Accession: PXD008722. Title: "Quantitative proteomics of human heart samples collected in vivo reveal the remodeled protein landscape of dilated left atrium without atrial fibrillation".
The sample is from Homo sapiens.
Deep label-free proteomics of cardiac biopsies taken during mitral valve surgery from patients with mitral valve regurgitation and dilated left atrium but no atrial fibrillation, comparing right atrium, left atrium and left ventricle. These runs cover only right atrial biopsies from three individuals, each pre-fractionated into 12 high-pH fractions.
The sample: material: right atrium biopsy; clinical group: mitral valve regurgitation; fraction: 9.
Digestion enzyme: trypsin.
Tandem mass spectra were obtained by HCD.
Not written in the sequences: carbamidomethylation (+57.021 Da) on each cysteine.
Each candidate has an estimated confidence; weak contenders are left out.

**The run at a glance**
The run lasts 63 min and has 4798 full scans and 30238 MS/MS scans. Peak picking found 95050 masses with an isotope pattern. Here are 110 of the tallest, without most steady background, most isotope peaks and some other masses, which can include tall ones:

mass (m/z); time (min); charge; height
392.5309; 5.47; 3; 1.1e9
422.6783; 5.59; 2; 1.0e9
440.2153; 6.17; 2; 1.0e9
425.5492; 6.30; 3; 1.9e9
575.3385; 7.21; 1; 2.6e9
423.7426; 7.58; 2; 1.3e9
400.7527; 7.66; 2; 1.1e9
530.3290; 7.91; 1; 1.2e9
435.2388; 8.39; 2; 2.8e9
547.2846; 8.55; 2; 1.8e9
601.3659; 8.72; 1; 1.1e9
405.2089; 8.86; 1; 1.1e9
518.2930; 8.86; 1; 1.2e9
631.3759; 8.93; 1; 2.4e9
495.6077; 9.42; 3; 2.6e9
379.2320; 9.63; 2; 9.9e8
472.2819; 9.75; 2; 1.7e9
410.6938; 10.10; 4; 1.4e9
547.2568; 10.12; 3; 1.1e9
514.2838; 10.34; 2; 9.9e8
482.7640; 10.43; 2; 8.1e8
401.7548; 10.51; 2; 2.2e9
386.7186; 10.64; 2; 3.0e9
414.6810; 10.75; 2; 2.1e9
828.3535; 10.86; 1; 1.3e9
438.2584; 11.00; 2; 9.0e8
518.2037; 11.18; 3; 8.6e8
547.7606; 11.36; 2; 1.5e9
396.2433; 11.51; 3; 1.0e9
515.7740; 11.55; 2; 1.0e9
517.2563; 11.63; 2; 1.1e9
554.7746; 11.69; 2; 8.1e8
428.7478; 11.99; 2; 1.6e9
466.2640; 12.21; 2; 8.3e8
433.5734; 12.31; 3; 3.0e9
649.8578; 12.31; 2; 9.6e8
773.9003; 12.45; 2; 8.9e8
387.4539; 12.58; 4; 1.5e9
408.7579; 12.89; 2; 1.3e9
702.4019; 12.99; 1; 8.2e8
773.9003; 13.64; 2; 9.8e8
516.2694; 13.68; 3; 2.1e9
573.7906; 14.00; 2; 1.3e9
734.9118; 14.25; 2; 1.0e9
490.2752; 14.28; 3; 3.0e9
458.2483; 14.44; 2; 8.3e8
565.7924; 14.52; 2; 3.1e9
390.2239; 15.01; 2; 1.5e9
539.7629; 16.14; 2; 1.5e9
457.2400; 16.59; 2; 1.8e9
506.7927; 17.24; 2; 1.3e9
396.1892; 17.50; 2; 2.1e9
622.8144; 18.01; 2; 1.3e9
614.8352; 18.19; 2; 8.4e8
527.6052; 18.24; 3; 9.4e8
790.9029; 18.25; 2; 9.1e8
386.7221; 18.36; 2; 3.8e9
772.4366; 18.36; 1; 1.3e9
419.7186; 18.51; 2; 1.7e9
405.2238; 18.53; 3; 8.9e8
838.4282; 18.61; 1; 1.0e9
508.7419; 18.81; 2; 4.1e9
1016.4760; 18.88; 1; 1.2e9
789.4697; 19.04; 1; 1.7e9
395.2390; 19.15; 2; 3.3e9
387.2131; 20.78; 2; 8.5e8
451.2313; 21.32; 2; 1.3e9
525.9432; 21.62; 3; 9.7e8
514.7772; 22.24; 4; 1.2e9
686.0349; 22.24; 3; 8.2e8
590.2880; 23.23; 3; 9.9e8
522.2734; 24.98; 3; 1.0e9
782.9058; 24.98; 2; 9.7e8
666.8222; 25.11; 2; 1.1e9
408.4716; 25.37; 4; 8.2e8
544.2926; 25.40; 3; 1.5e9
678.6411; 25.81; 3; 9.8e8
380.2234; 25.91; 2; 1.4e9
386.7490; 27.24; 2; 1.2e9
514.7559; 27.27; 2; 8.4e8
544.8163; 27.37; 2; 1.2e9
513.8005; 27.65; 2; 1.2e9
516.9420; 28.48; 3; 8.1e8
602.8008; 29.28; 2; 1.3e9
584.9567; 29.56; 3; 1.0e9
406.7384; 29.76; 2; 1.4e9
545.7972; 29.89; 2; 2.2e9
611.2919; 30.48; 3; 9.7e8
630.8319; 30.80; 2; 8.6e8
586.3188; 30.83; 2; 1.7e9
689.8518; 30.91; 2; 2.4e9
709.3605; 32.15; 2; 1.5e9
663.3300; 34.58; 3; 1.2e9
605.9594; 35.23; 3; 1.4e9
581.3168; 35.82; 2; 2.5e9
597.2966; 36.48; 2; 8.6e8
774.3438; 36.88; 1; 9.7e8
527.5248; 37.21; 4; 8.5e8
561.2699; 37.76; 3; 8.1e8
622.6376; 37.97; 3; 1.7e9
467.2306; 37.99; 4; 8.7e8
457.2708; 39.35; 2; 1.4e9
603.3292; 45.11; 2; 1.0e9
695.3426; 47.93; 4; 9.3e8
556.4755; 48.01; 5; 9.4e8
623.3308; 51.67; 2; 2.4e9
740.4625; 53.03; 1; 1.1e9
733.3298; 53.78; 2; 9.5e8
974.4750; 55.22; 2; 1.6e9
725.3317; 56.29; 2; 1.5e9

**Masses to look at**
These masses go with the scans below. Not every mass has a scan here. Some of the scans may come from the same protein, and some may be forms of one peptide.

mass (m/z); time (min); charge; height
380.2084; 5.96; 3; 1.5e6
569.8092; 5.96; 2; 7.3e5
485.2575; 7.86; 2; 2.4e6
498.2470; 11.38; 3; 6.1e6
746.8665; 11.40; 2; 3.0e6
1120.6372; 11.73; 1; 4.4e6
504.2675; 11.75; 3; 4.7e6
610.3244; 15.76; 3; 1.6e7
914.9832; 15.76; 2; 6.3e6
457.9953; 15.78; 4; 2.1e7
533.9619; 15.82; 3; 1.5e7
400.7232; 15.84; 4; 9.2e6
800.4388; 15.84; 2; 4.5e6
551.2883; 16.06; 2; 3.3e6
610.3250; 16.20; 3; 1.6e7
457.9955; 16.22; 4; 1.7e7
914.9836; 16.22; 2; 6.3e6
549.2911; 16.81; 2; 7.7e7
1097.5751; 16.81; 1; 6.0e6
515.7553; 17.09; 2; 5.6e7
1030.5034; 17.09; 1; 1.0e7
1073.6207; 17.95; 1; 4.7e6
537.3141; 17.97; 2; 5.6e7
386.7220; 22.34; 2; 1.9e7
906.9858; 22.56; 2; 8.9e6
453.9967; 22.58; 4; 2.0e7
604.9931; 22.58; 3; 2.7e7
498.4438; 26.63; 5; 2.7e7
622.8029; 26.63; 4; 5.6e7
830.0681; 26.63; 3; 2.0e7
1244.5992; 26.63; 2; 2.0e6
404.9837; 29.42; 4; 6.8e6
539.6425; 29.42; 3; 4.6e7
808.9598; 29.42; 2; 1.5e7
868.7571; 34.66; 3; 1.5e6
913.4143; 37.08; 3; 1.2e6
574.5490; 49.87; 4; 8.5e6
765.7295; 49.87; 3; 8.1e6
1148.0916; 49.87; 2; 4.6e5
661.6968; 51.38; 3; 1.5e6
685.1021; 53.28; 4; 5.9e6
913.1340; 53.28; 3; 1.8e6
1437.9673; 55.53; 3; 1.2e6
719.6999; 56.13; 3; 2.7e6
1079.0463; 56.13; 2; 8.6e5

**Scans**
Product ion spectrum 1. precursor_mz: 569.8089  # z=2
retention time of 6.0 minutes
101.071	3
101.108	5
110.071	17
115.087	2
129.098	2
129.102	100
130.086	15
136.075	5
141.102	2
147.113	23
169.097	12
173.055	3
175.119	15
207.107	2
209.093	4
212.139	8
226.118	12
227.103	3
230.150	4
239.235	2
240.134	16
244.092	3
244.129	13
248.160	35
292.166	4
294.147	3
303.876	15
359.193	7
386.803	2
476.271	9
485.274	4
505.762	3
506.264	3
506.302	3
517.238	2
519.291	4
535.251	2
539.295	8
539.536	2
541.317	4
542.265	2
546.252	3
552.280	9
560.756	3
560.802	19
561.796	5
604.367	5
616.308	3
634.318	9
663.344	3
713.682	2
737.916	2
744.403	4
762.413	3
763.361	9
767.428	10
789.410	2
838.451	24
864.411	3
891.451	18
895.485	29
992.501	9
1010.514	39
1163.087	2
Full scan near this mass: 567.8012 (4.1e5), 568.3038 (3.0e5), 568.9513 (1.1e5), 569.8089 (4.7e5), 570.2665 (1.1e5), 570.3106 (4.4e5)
ID: KN(+0.98)GAYKVETK
ID confidence: 99%
Peak assignments: a(1) 101.108; y(1)-H2O 129.102; y(1)-NH3 130.086; immonium Y 136.075; y(1) 147.113; internal-N(+0.98)G 173.055; b(2)-H2O 226.118; b(2)-NH3 227.103; y(2)-H2O 230.150; internal-N(+0.98)GA 244.092; b(2) 244.129; y(2) 248.160; internal-YK 292.166; y(3)-H2O 359.193; y(4) 476.271; y(9)^2 505.762; y(9)^2 13C 506.264; b(5)-H2O 517.238; b(5) 535.251; precursor-H2O^2 560.802; y(5) 604.367; b(6) 663.344; b(7)-H2O 744.403; b(7) 762.413; y(6) 767.428; b(8) 891.451; y(8) 895.485; b(9) 992.501; y(9) 1010.514

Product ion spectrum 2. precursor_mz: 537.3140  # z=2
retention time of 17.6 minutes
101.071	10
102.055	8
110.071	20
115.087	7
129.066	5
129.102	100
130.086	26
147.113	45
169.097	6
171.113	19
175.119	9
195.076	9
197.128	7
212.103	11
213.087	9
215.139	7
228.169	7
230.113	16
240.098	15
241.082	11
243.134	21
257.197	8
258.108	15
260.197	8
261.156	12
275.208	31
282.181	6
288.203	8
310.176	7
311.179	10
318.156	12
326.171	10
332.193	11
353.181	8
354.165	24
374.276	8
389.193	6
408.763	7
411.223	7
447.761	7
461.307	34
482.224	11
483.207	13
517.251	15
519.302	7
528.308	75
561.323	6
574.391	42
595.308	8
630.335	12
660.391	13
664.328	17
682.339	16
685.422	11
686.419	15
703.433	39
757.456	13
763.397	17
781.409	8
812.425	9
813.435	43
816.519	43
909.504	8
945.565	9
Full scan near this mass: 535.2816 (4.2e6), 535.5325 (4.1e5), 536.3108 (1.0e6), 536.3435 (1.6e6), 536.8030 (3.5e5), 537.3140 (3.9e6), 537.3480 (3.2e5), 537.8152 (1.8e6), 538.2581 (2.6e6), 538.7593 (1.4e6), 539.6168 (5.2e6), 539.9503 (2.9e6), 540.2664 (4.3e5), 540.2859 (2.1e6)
ID: QELELSVKK
ID confidence: 99%
Peak assignments: a(1) 101.071; immonium E 102.055; y(1)-H2O 129.102; y(1)-NH3 130.086; y(1) 147.113; internal-EL-CO 215.139; internal-VK 228.169; a(2) 230.113; b(2)-H2O 240.098; b(2)-NH3 241.082; internal-EL 243.134; y(2)-H2O 257.197; b(2) 258.108; y(2) 275.208; b(3)-H2O 353.181; b(3)-NH3 354.165; y(3) 374.276; y(7)^2 408.763; y(4) 461.307; b(4)-H2O 482.224; b(4)-NH3 483.207; precursor-H2O^2 528.308; y(5) 574.391; b(5)-H2O 595.308; b(6)-H2O 682.339; y(6)-H2O 685.422; y(6) 703.433; b(7)-H2O 781.409; y(7) 816.519; b(8)-H2O 909.504; y(8) 945.565

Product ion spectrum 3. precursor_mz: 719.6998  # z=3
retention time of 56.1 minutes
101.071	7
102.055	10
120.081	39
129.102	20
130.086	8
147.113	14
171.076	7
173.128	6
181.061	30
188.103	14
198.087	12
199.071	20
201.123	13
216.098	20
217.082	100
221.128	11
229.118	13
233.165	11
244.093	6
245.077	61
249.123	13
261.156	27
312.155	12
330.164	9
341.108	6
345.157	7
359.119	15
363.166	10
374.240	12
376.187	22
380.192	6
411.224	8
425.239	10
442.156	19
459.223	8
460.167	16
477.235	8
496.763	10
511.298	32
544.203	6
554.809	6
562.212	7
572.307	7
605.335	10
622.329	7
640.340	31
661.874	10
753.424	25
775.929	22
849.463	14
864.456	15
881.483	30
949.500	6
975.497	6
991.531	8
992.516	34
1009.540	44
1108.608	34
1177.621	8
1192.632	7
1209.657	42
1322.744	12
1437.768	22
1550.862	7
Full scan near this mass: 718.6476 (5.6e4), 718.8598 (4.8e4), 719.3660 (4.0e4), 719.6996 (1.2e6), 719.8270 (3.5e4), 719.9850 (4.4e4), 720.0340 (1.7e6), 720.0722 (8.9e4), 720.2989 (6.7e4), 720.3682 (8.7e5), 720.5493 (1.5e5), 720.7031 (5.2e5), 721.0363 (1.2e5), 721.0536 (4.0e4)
ID: N(+0.98)ENTFLDLTVQQIEHLNK
ID confidence: 85%
Alternative assignments: NEN(+0.98)TFLDLTVQQIEHLNK, probability 15%
Same sequence; the site is what is uncertain.
Peak assignments (first sequence): immonium Q 101.071; immonium E 102.055; immonium F 120.081; y(1)-H2O 129.102; y(1)-NH3 130.086; y(1) 147.113; internal-TV-CO 173.128; internal-NT-CO 188.103; internal-NT-H2O 198.087; internal-TV 201.123; internal-NT 216.098; a(2) 217.082; internal-TF-CO 221.128; internal-LD 229.118; internal-EN 244.093; b(2) 245.077; internal-TF 249.123; y(2) 261.156; internal-DLT-H2O 312.155; internal-DLT 330.164; b(3)-H2O 341.108; internal-NTF-H2O 345.157; b(3) 359.119; internal-NTF 363.166; y(3) 374.240; internal-FLD 376.187; internal-IEH 380.192; b(4)-H2O 442.156; b(4) 460.167; internal-TFLD 477.235; y(8)-NH3^2 496.763; y(4) 511.298; y(9)^2 554.809; y(10)^2 605.335; y(5)-H2O 622.329; y(5) 640.340; y(11)^2 661.874; y(6) 753.424; y(13)^2 775.929; y(14)^2 849.463; y(7)-NH3 864.456; y(7) 881.483; y(8)-H2O 991.531; y(8)-NH3 992.516; y(8) 1009.540; y(9) 1108.608; y(10)-NH3 1192.632; y(10) 1209.657; y(11) 1322.744; y(12) 1437.768; y(13) 1550.862

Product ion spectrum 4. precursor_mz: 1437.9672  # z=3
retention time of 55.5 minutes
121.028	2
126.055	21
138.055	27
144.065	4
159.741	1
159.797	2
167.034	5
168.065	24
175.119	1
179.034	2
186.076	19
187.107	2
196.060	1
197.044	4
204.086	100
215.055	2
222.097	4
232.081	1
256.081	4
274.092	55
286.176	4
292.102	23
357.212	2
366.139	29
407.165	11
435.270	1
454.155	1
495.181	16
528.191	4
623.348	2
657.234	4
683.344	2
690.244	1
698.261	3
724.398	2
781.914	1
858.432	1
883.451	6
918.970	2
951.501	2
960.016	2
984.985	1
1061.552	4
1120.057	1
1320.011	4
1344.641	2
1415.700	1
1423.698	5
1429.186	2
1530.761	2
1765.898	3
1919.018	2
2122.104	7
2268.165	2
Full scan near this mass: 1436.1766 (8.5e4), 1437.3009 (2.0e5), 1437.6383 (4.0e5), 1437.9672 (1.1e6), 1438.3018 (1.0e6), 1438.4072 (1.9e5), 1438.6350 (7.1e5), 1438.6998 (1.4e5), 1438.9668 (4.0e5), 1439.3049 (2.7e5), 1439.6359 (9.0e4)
ID: SVVAPATDGGLN(+2391.86)LTSTFLR with an M+1 precursor
ID confidence: 90%
Peak assignments: ox HexNAc fragment 138.055; ox HexNAc fragment 144.065; ox HexNAc-2H2O 168.065; y(1) 175.119; ox HexNAc-H2O 186.076; b(2) 187.107; ox HexNAc 204.086; ox NeuAc-H2O 274.092; b(3) 286.176; ox NeuAc 292.102; b(4) 357.212; ox HexHexNAc 366.139; y(3) 435.270; ox Hex2HexNAc 528.191; y(5) 623.348; ox HexHexNAcNeuAc 657.234; y(6) 724.398; y(15)^2 781.914; Y0^2 960.016; Y1^2 1061.552; Y0 1919.018; Y1 2122.104; Y1+Fuc 2268.165

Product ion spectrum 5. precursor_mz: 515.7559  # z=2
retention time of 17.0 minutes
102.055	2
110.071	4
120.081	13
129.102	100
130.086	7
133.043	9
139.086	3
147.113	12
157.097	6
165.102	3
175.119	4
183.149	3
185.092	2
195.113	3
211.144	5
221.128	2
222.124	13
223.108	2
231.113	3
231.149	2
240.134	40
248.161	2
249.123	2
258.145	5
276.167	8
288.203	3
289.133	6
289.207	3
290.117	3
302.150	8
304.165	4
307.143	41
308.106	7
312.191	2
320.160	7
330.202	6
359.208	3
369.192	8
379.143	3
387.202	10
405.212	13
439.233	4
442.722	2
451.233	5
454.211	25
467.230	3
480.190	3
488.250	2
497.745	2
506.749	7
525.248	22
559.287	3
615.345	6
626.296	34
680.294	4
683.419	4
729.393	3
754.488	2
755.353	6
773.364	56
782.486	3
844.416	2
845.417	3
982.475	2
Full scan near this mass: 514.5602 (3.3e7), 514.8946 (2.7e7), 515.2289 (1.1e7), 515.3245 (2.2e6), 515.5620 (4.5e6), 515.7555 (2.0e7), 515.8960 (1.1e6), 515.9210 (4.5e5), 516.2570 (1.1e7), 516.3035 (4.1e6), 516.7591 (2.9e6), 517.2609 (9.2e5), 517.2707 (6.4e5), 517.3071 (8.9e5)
ID: EKFTAFCK
ID confidence: 99%
Peak assignments: a(1) 102.055; immonium F 120.081; y(1)-H2O 129.102; y(1)-NH3 130.086; immonium C(cam) 133.043; y(1) 147.113; internal-FT-CO 221.128; internal-FT-H2O 231.113; b(2)-H2O 240.134; internal-FT 249.123; b(2) 258.145; y(2)-H2O 289.133; y(2)-NH3 290.117; internal-FTA-H2O 302.150; y(2) 307.143; internal-FC 308.106; internal-FTA 320.160; internal-AFC 379.143; b(3)-H2O 387.202; b(3) 405.212; y(7)-NH3^2 442.722; y(7)^2 451.233; y(3) 454.211; internal-FTAF 467.230; internal-TAFC 480.190; b(4)-H2O 488.250; precursor-H2O^2 506.749; y(4) 525.248; b(5)-H2O 559.287; y(5) 626.296; y(6)-H2O 755.353; y(6) 773.364

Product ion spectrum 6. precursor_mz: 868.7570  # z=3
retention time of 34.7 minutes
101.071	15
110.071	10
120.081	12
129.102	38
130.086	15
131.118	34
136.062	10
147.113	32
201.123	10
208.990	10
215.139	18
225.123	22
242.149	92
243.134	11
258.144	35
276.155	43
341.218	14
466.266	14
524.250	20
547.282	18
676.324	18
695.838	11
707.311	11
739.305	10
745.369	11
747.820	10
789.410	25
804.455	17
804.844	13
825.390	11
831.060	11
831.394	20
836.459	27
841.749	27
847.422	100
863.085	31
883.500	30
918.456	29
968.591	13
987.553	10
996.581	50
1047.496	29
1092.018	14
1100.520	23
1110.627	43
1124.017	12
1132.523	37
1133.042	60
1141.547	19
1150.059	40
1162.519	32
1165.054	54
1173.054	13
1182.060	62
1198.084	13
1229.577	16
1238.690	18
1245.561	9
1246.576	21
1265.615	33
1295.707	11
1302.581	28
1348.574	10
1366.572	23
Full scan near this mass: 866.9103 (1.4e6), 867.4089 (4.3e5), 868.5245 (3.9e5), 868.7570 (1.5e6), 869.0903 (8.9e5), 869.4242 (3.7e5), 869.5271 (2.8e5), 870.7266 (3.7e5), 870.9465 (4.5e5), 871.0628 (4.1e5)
ID: no reliable match

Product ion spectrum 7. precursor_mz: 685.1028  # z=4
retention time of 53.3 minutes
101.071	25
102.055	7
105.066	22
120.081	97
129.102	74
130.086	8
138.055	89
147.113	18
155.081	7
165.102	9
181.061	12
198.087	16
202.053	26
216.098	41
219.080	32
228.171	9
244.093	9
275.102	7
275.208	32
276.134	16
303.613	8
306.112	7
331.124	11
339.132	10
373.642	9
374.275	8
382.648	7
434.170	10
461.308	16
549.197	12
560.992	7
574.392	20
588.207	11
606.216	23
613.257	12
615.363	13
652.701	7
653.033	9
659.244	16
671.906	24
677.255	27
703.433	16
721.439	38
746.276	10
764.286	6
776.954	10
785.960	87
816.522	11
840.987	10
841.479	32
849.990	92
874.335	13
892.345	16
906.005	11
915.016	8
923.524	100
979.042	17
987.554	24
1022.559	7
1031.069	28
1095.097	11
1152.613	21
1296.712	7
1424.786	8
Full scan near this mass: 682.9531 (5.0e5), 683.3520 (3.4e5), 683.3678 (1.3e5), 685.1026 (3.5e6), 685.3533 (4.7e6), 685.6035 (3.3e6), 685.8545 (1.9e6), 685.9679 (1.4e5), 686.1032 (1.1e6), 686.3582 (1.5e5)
Relative to scan 2, the neutral mass is about 1663.77 Da heavier. Recurring here: scan 2's y(1), y(2), y(3), y(4), y(5), y(6) and y(7).
ID: AM(+15.99)SQDGASQFQEVIRQELELSVKK
ID confidence: 99%
Peak assignments: immonium Q 101.071; immonium E 102.055; immonium F 120.081; y(1)-H2O 129.102; y(1)-NH3 130.086; y(1) 147.113; b(2)-CH4SO 155.081; internal-SQ-H2O 198.087; internal-SQ 216.098; b(2) 219.080; internal-VK 228.171; internal-QD 244.093; y(2) 275.208; internal-QF 276.134; b(3) 306.112; internal-SQD 331.124; y(3) 374.275; b(4) 434.170; y(4) 461.308; b(5) 549.197; y(5) 574.392; b(6)-H2O 588.207; b(6) 606.216; b(7)-CH4SO 613.257; y(10)^2 615.363; b(7)-H2O 659.244; y(11)^2 671.906; b(7) 677.255; y(6) 703.433; y(12)^2 721.439; b(8)-H2O 746.276; b(8) 764.286; y(13)-H2O^2 776.954; y(13)^2 785.960; y(7) 816.522; y(14)-H2O^2 840.987; y(14)-NH3^2 841.479; y(14)^2 849.990; b(9)-H2O 874.335; b(9) 892.345; y(15)-NH3^2 915.016; y(15)^2 923.524; y(16)-NH3^2 979.042; y(16)^2 987.554; y(17)-NH3^2 1022.559; y(17)^2 1031.069; y(19)^2 1095.097; y(20)^2 1152.613

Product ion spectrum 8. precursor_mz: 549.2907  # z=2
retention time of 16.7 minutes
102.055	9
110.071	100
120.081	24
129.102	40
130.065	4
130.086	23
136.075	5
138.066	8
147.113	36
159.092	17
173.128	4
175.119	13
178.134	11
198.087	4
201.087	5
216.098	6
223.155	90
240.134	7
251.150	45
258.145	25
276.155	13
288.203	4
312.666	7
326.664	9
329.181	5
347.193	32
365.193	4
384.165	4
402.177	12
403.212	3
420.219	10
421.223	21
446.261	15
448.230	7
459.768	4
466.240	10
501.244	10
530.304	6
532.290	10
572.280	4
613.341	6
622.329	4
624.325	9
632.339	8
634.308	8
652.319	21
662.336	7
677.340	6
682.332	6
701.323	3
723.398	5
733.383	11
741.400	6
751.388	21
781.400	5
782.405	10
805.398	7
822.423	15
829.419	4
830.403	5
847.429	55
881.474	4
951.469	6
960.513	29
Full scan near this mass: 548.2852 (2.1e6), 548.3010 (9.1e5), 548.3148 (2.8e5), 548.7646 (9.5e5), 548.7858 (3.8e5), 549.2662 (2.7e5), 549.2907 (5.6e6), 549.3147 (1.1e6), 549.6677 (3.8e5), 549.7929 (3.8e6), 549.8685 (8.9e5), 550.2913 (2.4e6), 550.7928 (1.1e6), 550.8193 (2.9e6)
ID: HINTWVAEK
ID confidence: 99%
Peak assignments: immonium E 102.055; immonium H 110.071; y(1)-H2O 129.102; y(1)-NH3 130.086; y(1) 147.113; immonium W 159.092; internal-NT-H2O 198.087; internal-AE 201.087; internal-NT 216.098; a(2) 223.155; b(2) 251.150; y(2)-H2O 258.145; y(2) 276.155; b(5)^2 326.664; y(3)-H2O 329.181; y(3) 347.193; b(3) 365.193; internal-NTW-H2O 384.165; internal-NTW 402.177; y(4) 446.261; b(4)-H2O 448.230; b(4) 466.240; internal-NTWV 501.244; a(5) 624.325; y(5) 632.339; b(5)-H2O 634.308; b(5) 652.319; a(6) 723.398; y(6) 733.383; b(6) 751.388; b(7)-NH3 805.398; b(7) 822.423; y(7)-H2O 829.419; y(7)-NH3 830.403; y(7) 847.429; b(8) 951.469; y(8) 960.513

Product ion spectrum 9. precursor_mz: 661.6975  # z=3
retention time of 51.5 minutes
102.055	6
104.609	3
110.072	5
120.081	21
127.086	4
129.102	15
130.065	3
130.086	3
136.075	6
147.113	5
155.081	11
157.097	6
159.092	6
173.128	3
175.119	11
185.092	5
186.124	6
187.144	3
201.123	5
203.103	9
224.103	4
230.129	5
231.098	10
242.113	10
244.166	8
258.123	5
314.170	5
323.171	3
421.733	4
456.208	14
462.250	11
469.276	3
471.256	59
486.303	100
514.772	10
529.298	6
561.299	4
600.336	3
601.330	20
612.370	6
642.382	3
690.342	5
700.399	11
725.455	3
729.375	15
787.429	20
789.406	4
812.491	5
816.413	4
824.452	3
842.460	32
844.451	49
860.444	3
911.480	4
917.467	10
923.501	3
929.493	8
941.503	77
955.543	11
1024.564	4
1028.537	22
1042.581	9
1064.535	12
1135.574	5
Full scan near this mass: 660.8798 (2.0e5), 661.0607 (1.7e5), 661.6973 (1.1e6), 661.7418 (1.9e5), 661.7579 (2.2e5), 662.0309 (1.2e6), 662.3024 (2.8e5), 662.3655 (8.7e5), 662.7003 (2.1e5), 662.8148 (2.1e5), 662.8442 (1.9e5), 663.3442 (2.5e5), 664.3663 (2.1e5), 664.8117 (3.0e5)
ID: TEGKIAELLSPGSVDPLTR
ID confidence: 99%
Peak assignments: immonium E 102.055; internal-PG-CO 127.086; internal-PG 155.081; internal-SP-CO 157.097; internal-LS-CO 173.128; y(1) 175.119; internal-SP 185.092; y(3)-H2O^2 186.124; internal-LS 201.123; a(2) 203.103; internal-SPG-H2O 224.103; b(2) 231.098; internal-SPG 242.113; internal-IAE 314.170; b(8)^2 421.733; internal-PGSVD 456.208; y(9)-H2O^2 462.250; y(4)-NH3 469.276; y(9)^2 471.256; y(4) 486.303; y(10)^2 514.772; b(5) 529.298; b(6) 600.336; y(5) 601.330; y(6) 700.399; b(7) 729.375; y(7) 787.429; b(16)-NH3^2 789.406; b(8)-H2O 824.452; b(8) 842.460; y(8) 844.451; y(9)-H2O 923.501; y(9) 941.503; b(9) 955.543; b(10)-H2O 1024.564; y(10) 1028.537; b(10) 1042.581

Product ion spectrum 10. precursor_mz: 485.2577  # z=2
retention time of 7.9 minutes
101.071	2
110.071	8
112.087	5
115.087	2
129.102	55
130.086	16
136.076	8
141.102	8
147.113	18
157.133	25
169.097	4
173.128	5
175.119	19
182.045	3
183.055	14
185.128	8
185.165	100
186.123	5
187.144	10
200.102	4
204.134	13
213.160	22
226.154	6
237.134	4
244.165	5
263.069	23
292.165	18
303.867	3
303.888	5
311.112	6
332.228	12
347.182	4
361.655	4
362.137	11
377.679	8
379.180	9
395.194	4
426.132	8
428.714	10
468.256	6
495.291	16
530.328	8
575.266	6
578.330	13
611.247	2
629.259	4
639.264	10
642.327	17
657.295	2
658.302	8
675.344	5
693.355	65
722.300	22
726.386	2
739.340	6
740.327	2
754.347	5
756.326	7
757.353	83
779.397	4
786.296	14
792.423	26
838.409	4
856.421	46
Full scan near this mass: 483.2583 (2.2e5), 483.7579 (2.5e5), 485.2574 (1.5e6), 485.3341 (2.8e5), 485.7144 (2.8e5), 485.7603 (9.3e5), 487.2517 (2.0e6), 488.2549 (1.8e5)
ID: IVDM(+15.99)YKGK
ID confidence: 99%
Peak assignments: y(1)-H2O 129.102; y(1)-NH3 130.086; immonium Y 136.076; y(1) 147.113; a(2) 185.165; y(2)-H2O 186.123; y(2) 204.134; b(2) 213.160; internal-DM(+15.99) 263.069; internal-YK 292.165; y(3) 332.228; y(6)-CH4SO^2 347.182; internal-VDM(+15.99) 362.137; y(6)^2 379.180; internal-DM(+15.99)Y 426.132; y(7)^2 428.714; y(4) 495.291; y(5)-CH4SO 578.330; y(5) 642.327; y(6)-CH4SO 693.355; y(6)-H2O 739.340; y(6)-NH3 740.327; y(6) 757.353; y(7)-CH4SO 792.423; y(7)-H2O 838.409; y(7) 856.421

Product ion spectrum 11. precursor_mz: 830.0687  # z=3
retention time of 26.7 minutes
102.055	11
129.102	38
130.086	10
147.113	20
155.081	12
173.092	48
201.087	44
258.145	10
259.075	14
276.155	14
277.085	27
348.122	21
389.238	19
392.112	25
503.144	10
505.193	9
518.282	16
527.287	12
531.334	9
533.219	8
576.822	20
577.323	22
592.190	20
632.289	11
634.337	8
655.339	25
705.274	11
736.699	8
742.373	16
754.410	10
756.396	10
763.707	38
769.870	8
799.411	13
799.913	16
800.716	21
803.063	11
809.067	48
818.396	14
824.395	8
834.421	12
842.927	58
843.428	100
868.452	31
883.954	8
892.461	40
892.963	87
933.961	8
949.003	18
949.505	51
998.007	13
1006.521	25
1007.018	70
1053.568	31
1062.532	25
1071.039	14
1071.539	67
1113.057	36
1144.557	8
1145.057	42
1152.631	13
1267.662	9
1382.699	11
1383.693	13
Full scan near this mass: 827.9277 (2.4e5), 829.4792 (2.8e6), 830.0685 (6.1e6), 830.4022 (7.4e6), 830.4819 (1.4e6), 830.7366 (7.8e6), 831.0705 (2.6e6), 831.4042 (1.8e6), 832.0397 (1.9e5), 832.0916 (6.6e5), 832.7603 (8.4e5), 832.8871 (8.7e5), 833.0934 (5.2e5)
ID: AEM(+15.99)EDLVSSKDDVGKNVHELEK
ID confidence: 99%
Peak assignments: immonium E 102.055; y(1)-H2O 129.102; y(1)-NH3 130.086; y(1) 147.113; a(2) 173.092; b(2) 201.087; y(2)-H2O 258.145; internal-EM(+15.99)-H2O 259.075; y(2) 276.155; internal-EM(+15.99) 277.085; b(3) 348.122; y(3) 389.238; internal-M(+15.99)ED 392.112; internal-M(+15.99)EDL 505.193; y(4) 518.282; y(9)^2 527.287; y(10)^2 576.822; y(10)^2 13C 577.323; b(5) 592.190; y(11)^2 634.337; y(5) 655.339; b(6) 705.274; y(6) 754.410; y(14)^2 799.411; y(14)^2 13C 799.913; precursor-NH3^3 824.395; y(15)-NH3^2 834.421; y(15)^2 842.927; y(15)^2 13C 843.428; y(7) 868.452; y(16)-NH3^2 883.954; y(16)^2 892.461; y(17)^2 949.003; y(18)-NH3^2 998.007; y(18)^2 1006.521; y(9) 1053.568; y(19)-NH3^2 1062.532; y(19)^2 1071.039; y(20)^2 1144.557; y(10) 1152.631; y(11) 1267.662; y(12) 1382.699; y(12) 13C 1383.693

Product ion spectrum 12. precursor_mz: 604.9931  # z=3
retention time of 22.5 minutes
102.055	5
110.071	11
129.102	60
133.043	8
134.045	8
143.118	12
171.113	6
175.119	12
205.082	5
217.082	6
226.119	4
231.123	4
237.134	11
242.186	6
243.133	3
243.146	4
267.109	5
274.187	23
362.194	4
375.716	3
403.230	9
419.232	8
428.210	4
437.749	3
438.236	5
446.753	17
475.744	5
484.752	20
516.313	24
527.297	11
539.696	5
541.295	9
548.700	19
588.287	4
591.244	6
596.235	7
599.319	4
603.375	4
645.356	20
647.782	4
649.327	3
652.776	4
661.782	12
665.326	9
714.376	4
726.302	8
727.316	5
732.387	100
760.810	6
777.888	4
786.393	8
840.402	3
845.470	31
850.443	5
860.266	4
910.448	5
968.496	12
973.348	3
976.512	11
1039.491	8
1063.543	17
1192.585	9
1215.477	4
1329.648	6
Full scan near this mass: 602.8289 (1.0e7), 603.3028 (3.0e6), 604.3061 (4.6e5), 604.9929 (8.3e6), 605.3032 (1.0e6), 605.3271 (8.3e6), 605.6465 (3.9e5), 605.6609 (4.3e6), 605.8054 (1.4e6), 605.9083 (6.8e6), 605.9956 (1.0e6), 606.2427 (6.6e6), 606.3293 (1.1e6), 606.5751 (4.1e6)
ID: LKNKHESMISELEVR
ID confidence: 99%
Peak assignments: immonium E 102.055; immonium H 110.071; y(1) 175.119; internal-ES 217.082; b(2) 242.186; internal-EL 243.133; internal-KN 243.146; internal-HE 267.109; y(2) 274.187; b(6)^2 375.716; y(3) 403.230; b(7)^2 419.232; b(8)-H2O^2 475.744; b(8)^2 484.752; y(4) 516.313; b(9)^2 541.295; y(10)-NH3^2 588.287; precursor-NH3^3 599.319; b(5)-H2O 603.375; y(5) 645.356; b(11)^2 649.327; y(11)^2 665.326; y(6)-H2O 714.376; y(6) 732.387; y(13)-NH3^2 777.888; y(13)^2 786.393; y(7) 845.470; y(14)^2 850.443; b(8) 968.496; y(8) 976.512; y(9) 1063.543; y(10) 1192.585; y(11) 1329.648

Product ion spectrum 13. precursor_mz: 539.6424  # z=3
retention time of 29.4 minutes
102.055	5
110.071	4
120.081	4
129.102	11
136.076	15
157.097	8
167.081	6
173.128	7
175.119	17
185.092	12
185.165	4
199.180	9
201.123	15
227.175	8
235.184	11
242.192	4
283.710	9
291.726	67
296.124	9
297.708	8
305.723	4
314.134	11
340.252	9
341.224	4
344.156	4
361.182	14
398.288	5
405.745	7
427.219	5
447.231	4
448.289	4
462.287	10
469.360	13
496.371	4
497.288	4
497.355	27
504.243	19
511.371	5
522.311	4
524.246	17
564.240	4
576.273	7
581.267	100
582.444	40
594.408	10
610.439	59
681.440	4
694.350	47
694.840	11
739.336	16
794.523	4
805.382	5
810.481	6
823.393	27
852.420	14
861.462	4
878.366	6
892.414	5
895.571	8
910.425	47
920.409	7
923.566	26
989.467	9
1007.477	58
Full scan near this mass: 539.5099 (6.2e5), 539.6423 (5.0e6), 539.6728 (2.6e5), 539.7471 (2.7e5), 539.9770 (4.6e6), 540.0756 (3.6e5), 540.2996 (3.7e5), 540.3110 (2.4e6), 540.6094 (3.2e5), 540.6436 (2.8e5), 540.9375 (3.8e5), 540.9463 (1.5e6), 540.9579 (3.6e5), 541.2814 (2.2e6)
ID: RKLVIPSELGYGER
ID confidence: 99%
Peak assignments: immonium E 102.055; immonium Y 136.076; internal-PS-CO 157.097; internal-PS-H2O 167.081; y(1) 175.119; internal-PS 185.092; internal-PSE-H2O 296.124; b(5)^2 305.723; internal-PSE 314.134; y(3)-NH3 344.156; y(3) 361.182; b(3) 398.288; internal-IPSE 427.219; b(8)^2 462.287; a(4) 469.360; b(4) 497.355; y(9)^2 504.243; y(4) 524.246; y(5)-NH3 564.240; y(5) 581.267; a(5) 582.444; b(5) 610.439; y(6) 694.350; b(7) 794.523; y(7)-H2O 805.382; y(7) 823.393; y(8)-H2O 892.414; a(8) 895.571; y(8) 910.425; b(8) 923.566; y(9)-H2O 989.467; y(9) 1007.477

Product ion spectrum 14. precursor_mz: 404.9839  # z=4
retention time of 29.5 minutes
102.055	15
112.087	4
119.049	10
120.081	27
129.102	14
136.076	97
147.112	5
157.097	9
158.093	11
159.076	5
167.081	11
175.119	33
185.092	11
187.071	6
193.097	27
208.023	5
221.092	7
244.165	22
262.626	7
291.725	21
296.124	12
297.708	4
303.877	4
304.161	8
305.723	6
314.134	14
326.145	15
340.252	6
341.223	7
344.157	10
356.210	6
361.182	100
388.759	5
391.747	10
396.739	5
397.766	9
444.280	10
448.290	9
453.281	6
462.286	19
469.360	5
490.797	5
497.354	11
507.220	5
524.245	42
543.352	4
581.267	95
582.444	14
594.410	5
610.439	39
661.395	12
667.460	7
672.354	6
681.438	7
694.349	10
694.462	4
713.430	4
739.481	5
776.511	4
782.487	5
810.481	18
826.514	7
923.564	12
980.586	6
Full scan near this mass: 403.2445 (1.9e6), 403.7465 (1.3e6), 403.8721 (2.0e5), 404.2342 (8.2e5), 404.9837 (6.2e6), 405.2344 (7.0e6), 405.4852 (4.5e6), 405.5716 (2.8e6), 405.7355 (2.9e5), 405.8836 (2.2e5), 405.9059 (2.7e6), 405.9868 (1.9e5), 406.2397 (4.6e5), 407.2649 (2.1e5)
Same neutral mass as scan 13, in a different charge state and at about the same time. The peaks in common include scan 13's b(5)^2, b(8), b(8)^2, y(1), y(3), y(4), y(5) and y(6).
ID: RKLVIPSELGYGER
ID confidence: 99%
Peak assignments: immonium E 102.055; immonium R-NH3 112.087; immonium Y 136.076; internal-PS-CO 157.097; y(1)-NH3 158.093; internal-GE-CO 159.076; internal-PS-H2O 167.081; y(1) 175.119; internal-PS 185.092; internal-GE 187.071; internal-GY-CO 193.097; internal-GY 221.092; y(4)^2 262.626; internal-PSE-H2O 296.124; y(2) 304.161; b(5)^2 305.723; internal-PSE 314.134; y(3)-NH3 344.157; y(3) 361.182; b(7)-H2O^2 388.759; b(7)^2 397.766; b(8)-H2O^2 453.281; b(8)^2 462.286; a(4) 469.360; b(4) 497.354; y(4)-NH3 507.220; y(4) 524.245; y(5) 581.267; a(5) 582.444; b(5) 610.439; y(6) 694.349; b(7)-H2O 776.511; b(8) 923.564

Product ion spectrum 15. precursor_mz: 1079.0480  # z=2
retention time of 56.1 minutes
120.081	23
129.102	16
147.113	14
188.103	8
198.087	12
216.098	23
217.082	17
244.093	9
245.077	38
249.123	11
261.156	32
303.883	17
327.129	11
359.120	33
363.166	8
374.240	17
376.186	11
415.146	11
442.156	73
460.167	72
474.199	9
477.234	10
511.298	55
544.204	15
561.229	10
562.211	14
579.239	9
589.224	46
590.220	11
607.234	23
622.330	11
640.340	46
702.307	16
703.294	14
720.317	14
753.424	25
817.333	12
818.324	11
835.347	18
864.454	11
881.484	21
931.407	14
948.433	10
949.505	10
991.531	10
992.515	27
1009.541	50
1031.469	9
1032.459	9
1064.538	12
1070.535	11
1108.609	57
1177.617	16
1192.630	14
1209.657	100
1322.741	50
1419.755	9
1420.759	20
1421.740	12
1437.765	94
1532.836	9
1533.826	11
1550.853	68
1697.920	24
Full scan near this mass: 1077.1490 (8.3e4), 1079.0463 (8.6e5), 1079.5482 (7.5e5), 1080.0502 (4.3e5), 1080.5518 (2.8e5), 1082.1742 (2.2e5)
The same neutral mass as scan 3, at another charge and at about the same time. The peaks in common include that scan's y(6), y(7), y(8), y(9), y(10), y(11), y(12) and y(13).
ID: N(+0.98)ENTFLDLTVQQIEHLNK
ID confidence: 98%
Peak assignments: immonium F 120.081; y(1)-H2O 129.102; y(1) 147.113; internal-NT-CO 188.103; internal-NT-H2O 198.087; internal-NT 216.098; a(2) 217.082; internal-EN 244.093; b(2) 245.077; internal-TF 249.123; y(2) 261.156; b(3) 359.120; internal-NTF 363.166; y(3) 374.240; internal-FLD 376.186; b(4)-H2O 442.156; b(4) 460.167; internal-TFLD 477.234; y(4) 511.298; a(5) 579.239; b(5)-H2O 589.224; b(5) 607.234; y(5)-H2O 622.330; y(5) 640.340; b(6)-H2O 702.307; b(6)-NH3 703.294; b(6) 720.317; y(6) 753.424; b(7)-H2O 817.333; b(7)-NH3 818.324; b(7) 835.347; y(7)-NH3 864.454; y(7) 881.484; b(8)-NH3 931.407; b(8) 948.433; y(8)-H2O 991.531; y(8)-NH3 992.515; y(8) 1009.541; b(9)-H2O 1031.469; b(9)-NH3 1032.459; precursor-NH3^2 1070.535; y(9) 1108.609; y(10)-NH3 1192.630; y(10) 1209.657; y(11) 1322.741; y(12)-H2O 1419.755; y(12) 1437.765; y(13)-H2O 1532.836; y(13)-NH3 1533.826; y(13) 1550.853; y(14) 1697.920

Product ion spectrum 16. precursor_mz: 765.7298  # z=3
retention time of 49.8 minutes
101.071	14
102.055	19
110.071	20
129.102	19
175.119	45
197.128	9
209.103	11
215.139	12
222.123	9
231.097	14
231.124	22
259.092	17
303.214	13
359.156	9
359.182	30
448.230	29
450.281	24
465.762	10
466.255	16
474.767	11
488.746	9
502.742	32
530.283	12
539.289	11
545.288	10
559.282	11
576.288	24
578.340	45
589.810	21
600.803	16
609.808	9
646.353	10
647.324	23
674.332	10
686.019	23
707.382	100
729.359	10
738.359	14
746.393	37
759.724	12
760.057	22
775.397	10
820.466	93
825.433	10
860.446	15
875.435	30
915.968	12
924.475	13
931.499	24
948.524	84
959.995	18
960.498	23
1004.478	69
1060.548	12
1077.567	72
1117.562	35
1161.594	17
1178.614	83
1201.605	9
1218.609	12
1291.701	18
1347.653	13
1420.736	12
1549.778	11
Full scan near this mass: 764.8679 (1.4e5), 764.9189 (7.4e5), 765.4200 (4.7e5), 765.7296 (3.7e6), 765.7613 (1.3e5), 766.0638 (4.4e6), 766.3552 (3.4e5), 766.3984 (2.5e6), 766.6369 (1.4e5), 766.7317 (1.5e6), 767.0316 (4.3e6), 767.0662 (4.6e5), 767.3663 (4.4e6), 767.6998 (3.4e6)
ID: (-17.03)-QKHAQAVEELTEQLEQFKR
ID confidence: 99%
Peak assignments: immonium Q 101.071; immonium E 102.055; immonium H 110.071; y(1) 175.119; internal-LT-H2O 197.128; internal-HA 209.103; internal-LT 215.139; b(2)-H2O 222.123; internal-TE 231.097; internal-EE 259.092; y(2) 303.214; internal-TEQ 359.156; b(3)-H2O 359.182; b(4) 448.230; y(3) 450.281; y(7)-H2O^2 465.762; y(7)-NH3^2 466.255; y(7)^2 474.767; b(9)^2 502.742; y(8)-H2O^2 530.283; y(8)^2 539.289; b(10)^2 559.282; b(5) 576.288; y(4) 578.340; y(9)^2 589.810; b(11)-H2O^2 600.803; b(11)^2 609.808; y(10)^2 646.353; b(6) 647.324; b(12)^2 674.332; y(17)^3 686.019; y(5) 707.382; b(13)^2 738.359; b(7) 746.393; precursor-H2O^3 759.724; precursor-NH3^3 760.057; y(12)^2 775.397; y(6) 820.466; y(14)^2 860.446; b(8) 875.435; y(15)-NH3^2 915.968; y(15)^2 924.475; y(7)-NH3 931.499; y(7) 948.524; y(16)^2 959.995; y(16)^2 13C 960.498; b(9) 1004.478; y(8)-NH3 1060.548; y(8) 1077.567; b(10) 1117.562; y(9)-NH3 1161.594; y(9) 1178.614; b(11) 1218.609; y(10) 1291.701; b(12) 1347.653; y(11) 1420.736; y(12) 1549.778

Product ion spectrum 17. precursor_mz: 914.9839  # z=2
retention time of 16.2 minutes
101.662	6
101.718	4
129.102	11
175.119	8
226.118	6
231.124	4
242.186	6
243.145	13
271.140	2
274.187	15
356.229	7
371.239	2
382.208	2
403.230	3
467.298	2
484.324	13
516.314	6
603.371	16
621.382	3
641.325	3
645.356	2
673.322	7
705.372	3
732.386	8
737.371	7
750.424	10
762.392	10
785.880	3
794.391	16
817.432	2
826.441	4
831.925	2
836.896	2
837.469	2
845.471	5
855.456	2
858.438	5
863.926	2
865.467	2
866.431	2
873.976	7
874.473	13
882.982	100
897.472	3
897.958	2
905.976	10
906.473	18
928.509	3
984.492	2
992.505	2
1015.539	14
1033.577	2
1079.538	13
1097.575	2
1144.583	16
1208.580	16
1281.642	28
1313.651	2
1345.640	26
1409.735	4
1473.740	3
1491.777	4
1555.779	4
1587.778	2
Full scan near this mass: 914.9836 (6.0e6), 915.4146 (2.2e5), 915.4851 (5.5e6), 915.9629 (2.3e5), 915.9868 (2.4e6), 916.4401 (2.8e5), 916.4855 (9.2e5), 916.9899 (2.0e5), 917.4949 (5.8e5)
Relative to scan 12, this peptide measures about 16.00 Da heavier. Shared peaks include that scan's b(2), y(1), y(2), y(3), y(4), y(5), y(6) and y(7). Moved by the same mass: that scan's b(8) to 984.492, y(8) to 992.505, y(9) to 1079.538, y(10) to 1208.580, y(11) to 1345.640.
ID: LKNKHESM(+15.99)ISELEVR
ID confidence: 99%
Peak assignments: y(1) 175.119; b(2) 242.186; internal-KN 243.145; y(2) 274.187; b(3) 356.229; internal-KNK 371.239; y(3) 403.230; b(4)-NH3 467.298; b(4) 484.324; y(4) 516.314; b(5)-H2O 603.371; b(5) 621.382; y(11)-CH4SO^2 641.325; y(5) 645.356; y(11)^2 673.322; y(12)-CH4SO^2 705.372; y(6) 732.386; y(12)^2 737.371; b(6) 750.424; y(13)-CH4SO^2 762.392; y(13)-NH3^2 785.880; y(13)^2 794.391; y(14)-CH4SO^2 826.441; y(7) 845.471; y(14)^2 858.438; precursor-CH4SO^2 882.982; precursor-H2O^2 905.976; precursor-NH3^2 906.473; y(8)-CH4SO 928.509; b(8) 984.492; y(8) 992.505; y(9)-CH4SO 1015.539; b(9)-CH4SO 1033.577; y(9) 1079.538; b(9) 1097.575; y(10)-CH4SO 1144.583; y(10) 1208.580; y(11)-CH4SO 1281.642; b(11) 1313.651; y(11) 1345.640; y(12)-CH4SO 1409.735; y(12) 1473.740; b(13)-CH4SO 1491.777; b(13) 1555.779; y(13) 1587.778

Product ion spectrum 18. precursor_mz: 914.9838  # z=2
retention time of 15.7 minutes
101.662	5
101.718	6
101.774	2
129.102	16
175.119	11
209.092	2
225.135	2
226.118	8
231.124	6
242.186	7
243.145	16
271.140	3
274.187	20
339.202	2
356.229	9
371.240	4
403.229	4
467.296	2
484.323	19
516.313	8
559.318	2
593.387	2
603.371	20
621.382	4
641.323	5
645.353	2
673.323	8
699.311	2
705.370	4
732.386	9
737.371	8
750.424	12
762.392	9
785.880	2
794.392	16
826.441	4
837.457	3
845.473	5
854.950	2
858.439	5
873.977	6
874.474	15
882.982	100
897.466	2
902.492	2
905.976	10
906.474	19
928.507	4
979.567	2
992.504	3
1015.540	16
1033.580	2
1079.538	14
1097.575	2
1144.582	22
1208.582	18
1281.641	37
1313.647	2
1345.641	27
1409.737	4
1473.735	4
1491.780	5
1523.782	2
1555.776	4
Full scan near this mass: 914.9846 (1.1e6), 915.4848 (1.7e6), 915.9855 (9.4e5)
The same precursor as scan 17. Recurring here: that scan's y(9), y(10), y(11), y(11)^2, y(12), y(12)^2, y(13)^2 and y(14)^2.
ID: LKNKHESM(+15.99)ISELEVR
ID confidence: 99%
Peak assignments: y(1) 175.119; b(2) 242.186; internal-KN 243.145; y(2) 274.187; b(3)-NH3 339.202; b(3) 356.229; internal-KNK 371.240; y(3) 403.229; b(4)-NH3 467.296; b(4) 484.323; y(4) 516.313; a(5) 593.387; b(5)-H2O 603.371; b(5) 621.382; y(11)-CH4SO^2 641.323; y(5) 645.353; y(11)^2 673.323; y(12)-CH4SO^2 705.370; y(6) 732.386; y(12)^2 737.371; b(6) 750.424; y(13)-CH4SO^2 762.392; y(13)-NH3^2 785.880; y(13)^2 794.392; y(14)-CH4SO^2 826.441; b(7) 837.457; y(7) 845.473; y(14)^2 858.439; precursor-CH4SO^2 882.982; precursor-H2O^2 905.976; precursor-NH3^2 906.474; y(8)-CH4SO 928.507; y(8) 992.504; y(9)-CH4SO 1015.540; b(9)-CH4SO 1033.580; y(9) 1079.538; b(9) 1097.575; y(10)-CH4SO 1144.582; y(10) 1208.582; y(11)-CH4SO 1281.641; b(11) 1313.647; y(11) 1345.641; y(12)-CH4SO 1409.737; y(12) 1473.735; b(13)-CH4SO 1491.780; y(13)-CH4SO 1523.782; b(13) 1555.776

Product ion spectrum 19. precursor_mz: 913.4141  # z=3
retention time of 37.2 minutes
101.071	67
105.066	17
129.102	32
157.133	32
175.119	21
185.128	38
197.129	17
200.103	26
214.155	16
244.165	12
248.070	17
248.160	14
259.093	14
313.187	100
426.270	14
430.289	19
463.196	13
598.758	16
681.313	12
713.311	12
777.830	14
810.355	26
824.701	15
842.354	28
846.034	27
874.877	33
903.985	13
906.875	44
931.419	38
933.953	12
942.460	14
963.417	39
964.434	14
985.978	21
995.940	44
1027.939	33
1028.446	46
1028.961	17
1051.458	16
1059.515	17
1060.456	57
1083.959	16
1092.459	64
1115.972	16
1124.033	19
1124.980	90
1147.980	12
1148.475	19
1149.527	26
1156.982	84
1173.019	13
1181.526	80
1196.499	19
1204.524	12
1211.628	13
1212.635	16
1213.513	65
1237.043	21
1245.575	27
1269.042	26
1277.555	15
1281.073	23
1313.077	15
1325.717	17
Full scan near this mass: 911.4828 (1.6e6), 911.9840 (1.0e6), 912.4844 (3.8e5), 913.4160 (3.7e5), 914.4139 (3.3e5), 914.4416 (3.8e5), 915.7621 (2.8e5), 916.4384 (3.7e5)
ID: IAQLEEELEEEQGNM(+15.99)EAM(+15.99)SDRVR
ID confidence: 99%
Peak assignments: immonium Q 101.071; a(2) 157.133; y(1) 175.119; b(2) 185.128; internal-AQ 200.103; internal-EE 259.093; b(3) 313.187; b(4) 426.270; y(3) 430.289; y(12)-CH4SO^2 681.313; y(12)^2 713.311; y(13)^2 777.830; y(14)-CH4SO^2 810.355; y(14)^2 842.354; y(15)-CH4SO^2 874.877; y(15)^2 906.875; y(16)-CH4SO^2 931.419; y(16)^2 963.417; y(17)-CH4SO^2 995.940; y(17)^2 1027.939; y(17)^2 13C 1028.446; y(18)-CH4SO^2 1060.456; y(18)^2 1092.459; y(19)-CH4SO^2 1124.980; y(19)-H2O^2 1147.980; y(19)-NH3^2 1148.475; y(19)^2 1156.982; y(20)-CH4SO^2 1181.526; y(20)-H2O^2 1204.524; y(20)^2 1213.513; y(21)-NH3^2 1269.042; y(21)^2 1277.555; y(22)-CH4SO^2 1281.073; y(22)^2 1313.077

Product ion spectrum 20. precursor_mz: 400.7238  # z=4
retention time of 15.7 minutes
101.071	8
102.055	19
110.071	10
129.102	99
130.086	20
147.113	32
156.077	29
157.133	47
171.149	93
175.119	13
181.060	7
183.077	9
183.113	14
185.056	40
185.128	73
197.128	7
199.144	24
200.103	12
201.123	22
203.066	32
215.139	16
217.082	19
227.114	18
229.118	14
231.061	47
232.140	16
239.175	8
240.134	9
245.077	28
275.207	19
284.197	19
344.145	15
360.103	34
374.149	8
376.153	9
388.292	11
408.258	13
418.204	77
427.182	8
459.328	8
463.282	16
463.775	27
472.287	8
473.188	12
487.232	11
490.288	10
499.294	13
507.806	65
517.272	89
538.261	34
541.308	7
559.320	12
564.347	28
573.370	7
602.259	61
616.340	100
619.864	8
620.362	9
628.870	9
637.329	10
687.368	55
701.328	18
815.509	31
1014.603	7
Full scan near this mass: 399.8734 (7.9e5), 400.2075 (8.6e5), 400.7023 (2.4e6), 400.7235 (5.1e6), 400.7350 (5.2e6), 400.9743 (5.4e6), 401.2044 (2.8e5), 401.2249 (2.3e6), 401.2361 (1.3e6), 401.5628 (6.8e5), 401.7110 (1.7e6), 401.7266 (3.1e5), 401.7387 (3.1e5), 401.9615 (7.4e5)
ID: LDDEIAQKNNALKK
ID confidence: 99%
Peak assignments: immonium Q 101.071; immonium E 102.055; y(1)-H2O 129.102; y(1)-NH3 130.086; y(1) 147.113; a(2) 201.123; b(2) 229.118; y(2) 275.207; b(3) 344.145; internal-DDE 360.103; y(3) 388.292; y(7)^2 408.258; y(4) 459.328; y(8)-NH3^2 463.775; y(8)^2 472.287; b(4) 473.188; y(9)-NH3^2 499.294; y(9)^2 507.806; y(10)^2 564.347; y(5) 573.370; y(11)-H2O^2 619.864; y(11)-NH3^2 620.362; y(11)^2 628.870; y(7) 815.509; y(9) 1014.603

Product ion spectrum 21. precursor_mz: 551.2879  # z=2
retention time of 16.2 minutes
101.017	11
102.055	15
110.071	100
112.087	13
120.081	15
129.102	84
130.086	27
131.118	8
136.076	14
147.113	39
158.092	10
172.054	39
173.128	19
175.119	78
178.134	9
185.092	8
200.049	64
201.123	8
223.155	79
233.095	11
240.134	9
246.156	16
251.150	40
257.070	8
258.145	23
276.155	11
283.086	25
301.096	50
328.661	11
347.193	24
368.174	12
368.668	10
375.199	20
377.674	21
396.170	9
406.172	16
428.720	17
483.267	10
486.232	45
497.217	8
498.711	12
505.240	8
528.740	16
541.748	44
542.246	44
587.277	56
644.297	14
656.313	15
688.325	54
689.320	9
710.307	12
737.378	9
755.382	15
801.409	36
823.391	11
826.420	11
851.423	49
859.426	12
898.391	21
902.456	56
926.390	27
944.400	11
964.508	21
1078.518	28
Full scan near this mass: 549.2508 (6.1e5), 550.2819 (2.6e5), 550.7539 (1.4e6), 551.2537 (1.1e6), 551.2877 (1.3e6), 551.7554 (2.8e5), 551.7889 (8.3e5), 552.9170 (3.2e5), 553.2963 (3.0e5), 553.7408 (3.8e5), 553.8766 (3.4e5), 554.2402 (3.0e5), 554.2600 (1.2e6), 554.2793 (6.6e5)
Against scan 8, the neutral mass is about 3.99 Da heavier. Shared peaks include that scan's b(2), y(1), y(2) and y(3). Moved by the same mass, divided by the ion's charge: scan 8's b(5) to 656.313, b(5)^2 to 328.661, b(6) to 755.382, b(7) to 826.420, y(6) to 737.378.
ID: HINTW(+3.99)VAEK
ID confidence: 85%
Peak assignments: immonium E 102.055; immonium H 110.071; y(1)-H2O 129.102; y(1)-NH3 130.086; y(1) 147.113; a(2) 223.155; b(2) 251.150; y(2)-H2O 258.145; y(2) 276.155; b(5)^2 328.661; y(3) 347.193; internal-NTW(+3.99) 406.172; internal-NTW(+3.99)V 505.240; b(5) 656.313; y(6) 737.378; b(6) 755.382; b(7) 826.420; y(7) 851.423; y(8) 964.508

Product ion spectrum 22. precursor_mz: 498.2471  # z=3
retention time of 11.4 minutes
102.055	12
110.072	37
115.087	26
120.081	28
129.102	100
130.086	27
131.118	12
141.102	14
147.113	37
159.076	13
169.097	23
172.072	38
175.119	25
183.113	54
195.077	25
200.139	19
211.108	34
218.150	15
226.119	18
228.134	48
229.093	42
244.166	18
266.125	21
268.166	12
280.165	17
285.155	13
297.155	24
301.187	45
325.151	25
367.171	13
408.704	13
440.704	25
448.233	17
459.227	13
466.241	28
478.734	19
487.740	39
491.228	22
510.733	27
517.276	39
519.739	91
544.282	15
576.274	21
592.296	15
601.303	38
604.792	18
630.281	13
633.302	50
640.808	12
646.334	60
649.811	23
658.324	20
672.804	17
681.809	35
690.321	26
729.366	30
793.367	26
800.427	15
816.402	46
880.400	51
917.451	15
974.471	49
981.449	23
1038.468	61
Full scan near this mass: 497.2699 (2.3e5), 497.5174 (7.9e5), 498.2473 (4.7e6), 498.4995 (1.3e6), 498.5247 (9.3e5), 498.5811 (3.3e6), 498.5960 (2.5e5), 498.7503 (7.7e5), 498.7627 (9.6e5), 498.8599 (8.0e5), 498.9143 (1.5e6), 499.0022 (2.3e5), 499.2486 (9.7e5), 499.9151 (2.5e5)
ID: LNGGLGTSM(+15.99)GCKGPK
ID confidence: 99%
Peak assignments: y(1)-H2O 129.102; y(1)-NH3 130.086; y(1) 147.113; internal-GT 159.076; internal-NG 172.072; a(2) 200.139; b(2)-NH3 211.108; b(2) 228.134; internal-NGG 229.093; y(2) 244.166; b(3) 285.155; y(3) 301.187; b(4)-NH3 325.151; y(8)-CH4SO^2 408.704; y(8)^2 440.704; y(9)-CH4SO^2 459.227; y(10)-CH4SO^2 487.740; y(9)^2 491.228; y(10)-H2O^2 510.733; y(10)^2 519.739; y(13)-CH4SO^2 601.303; y(12)^2 604.792; y(13)^2 633.302; y(6) 646.334; y(14)-CH4SO^2 658.324; y(14)-NH3^2 681.809; y(14)^2 690.321; y(7)-CH4SO 729.366; y(7) 793.367; y(8)-CH4SO 816.402; y(8) 880.400; y(9)-CH4SO 917.451; y(10)-CH4SO 974.471; y(9) 981.449; y(10) 1038.468

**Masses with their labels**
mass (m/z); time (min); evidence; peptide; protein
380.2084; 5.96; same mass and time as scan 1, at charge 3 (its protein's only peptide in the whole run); KN(+0.98)GAYKVETK; IGF2R (rests on one peptide)
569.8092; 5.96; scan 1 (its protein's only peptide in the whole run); KN(+0.98)GAYKVETK; IGF2R (rests on one peptide)
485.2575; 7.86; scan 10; IVDM(+15.99)YKGK; MYH11
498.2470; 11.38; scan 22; LNGGLGTSM(+15.99)GCKGPK; UGP2
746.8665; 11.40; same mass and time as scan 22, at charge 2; LNGGLGTSM(+15.99)GCKGPK; UGP2
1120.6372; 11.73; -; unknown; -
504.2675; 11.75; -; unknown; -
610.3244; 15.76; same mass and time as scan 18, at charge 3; LKNKHESM(+15.99)ISELEVR; MYH11
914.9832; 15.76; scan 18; LKNKHESM(+15.99)ISELEVR; MYH11
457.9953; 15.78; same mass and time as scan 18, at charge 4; LKNKHESM(+15.99)ISELEVR; MYH11
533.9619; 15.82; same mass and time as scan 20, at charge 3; LDDEIAQKNNALKK; MYH11
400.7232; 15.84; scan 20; LDDEIAQKNNALKK; MYH11
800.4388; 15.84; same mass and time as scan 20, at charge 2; LDDEIAQKNNALKK; MYH11
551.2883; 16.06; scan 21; HINTW(+3.99)VAEK; SERPINB6
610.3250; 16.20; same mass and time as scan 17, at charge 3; LKNKHESM(+15.99)ISELEVR; MYH11
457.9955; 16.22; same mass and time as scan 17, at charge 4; LKNKHESM(+15.99)ISELEVR; MYH11
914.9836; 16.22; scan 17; LKNKHESM(+15.99)ISELEVR; MYH11
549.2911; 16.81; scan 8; HINTWVAEK; SERPINB6
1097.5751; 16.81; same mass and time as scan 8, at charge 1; HINTWVAEK; SERPINB6
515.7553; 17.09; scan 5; EKFTAFCK; PTGDS
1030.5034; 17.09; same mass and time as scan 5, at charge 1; EKFTAFCK; PTGDS
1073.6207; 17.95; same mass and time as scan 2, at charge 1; QELELSVKK; UGP2
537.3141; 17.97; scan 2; QELELSVKK; UGP2
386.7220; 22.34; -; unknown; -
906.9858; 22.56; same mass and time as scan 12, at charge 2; LKNKHESMISELEVR; MYH11
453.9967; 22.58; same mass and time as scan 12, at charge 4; LKNKHESMISELEVR; MYH11
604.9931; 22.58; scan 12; LKNKHESMISELEVR; MYH11
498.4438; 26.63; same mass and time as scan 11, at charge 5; AEM(+15.99)EDLVSSKDDVGKNVHELEK; MYH11
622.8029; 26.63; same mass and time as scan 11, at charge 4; AEM(+15.99)EDLVSSKDDVGKNVHELEK; MYH11
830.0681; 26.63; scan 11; AEM(+15.99)EDLVSSKDDVGKNVHELEK; MYH11
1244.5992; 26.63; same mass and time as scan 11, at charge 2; AEM(+15.99)EDLVSSKDDVGKNVHELEK; MYH11
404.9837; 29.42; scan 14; RKLVIPSELGYGER; FKBP2
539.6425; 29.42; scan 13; RKLVIPSELGYGER; FKBP2
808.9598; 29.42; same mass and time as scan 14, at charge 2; RKLVIPSELGYGER; FKBP2
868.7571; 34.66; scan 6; unknown; -
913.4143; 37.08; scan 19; IAQLEEELEEEQGNM(+15.99)EAM(+15.99)SDRVR; MYH11
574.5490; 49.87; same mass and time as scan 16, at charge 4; (-17.03)-QKHAQAVEELTEQLEQFKR; MYH11
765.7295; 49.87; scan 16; (-17.03)-QKHAQAVEELTEQLEQFKR; MYH11
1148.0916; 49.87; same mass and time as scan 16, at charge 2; (-17.03)-QKHAQAVEELTEQLEQFKR; MYH11
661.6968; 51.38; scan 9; TEGKIAELLSPGSVDPLTR; SERPINB6
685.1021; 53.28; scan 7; AM(+15.99)SQDGASQFQEVIRQELELSVKK; UGP2
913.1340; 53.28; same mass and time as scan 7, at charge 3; AM(+15.99)SQDGASQFQEVIRQELELSVKK; UGP2
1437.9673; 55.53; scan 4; SVVAPATDGGLN(+2391.86)LTSTFLR with an M+1 precursor; PTGDS
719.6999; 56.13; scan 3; N(+0.98)ENTFLDLTVQQIEHLNK (site uncertain); UGP2
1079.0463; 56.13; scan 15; N(+0.98)ENTFLDLTVQQIEHLNK; UGP2

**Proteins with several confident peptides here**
- Scans 2, 3, 7, 15 and 22: 4 peptides of UTP--glucose-1-phosphate uridylyltransferase (UGP2, Q16851). These scans cover residues 11-34, 113-127 and 134-151 of its 508 residues.
- Scans 4 and 5: 2 peptides of Prostaglandin-H2 D-isomerase (PTGDS, P41222). These scans cover residues 67-85 and 161-168 of its 190 residues.
- Scans 8, 9 and 21: 2 peptides of Serpin B6 (SERPINB6, P35237). These scans cover residues 133-160 of its 376 residues.
- Scans 10, 11, 12, 16, 17, 18, 19 and 20: 6 peptides of Myosin-11 (MYH11, P35749). These scans cover residues 138-145, 1028-1042, 1099-1112, 1199-1217, 1511-1532 and 1738-1760 of its 1972 residues.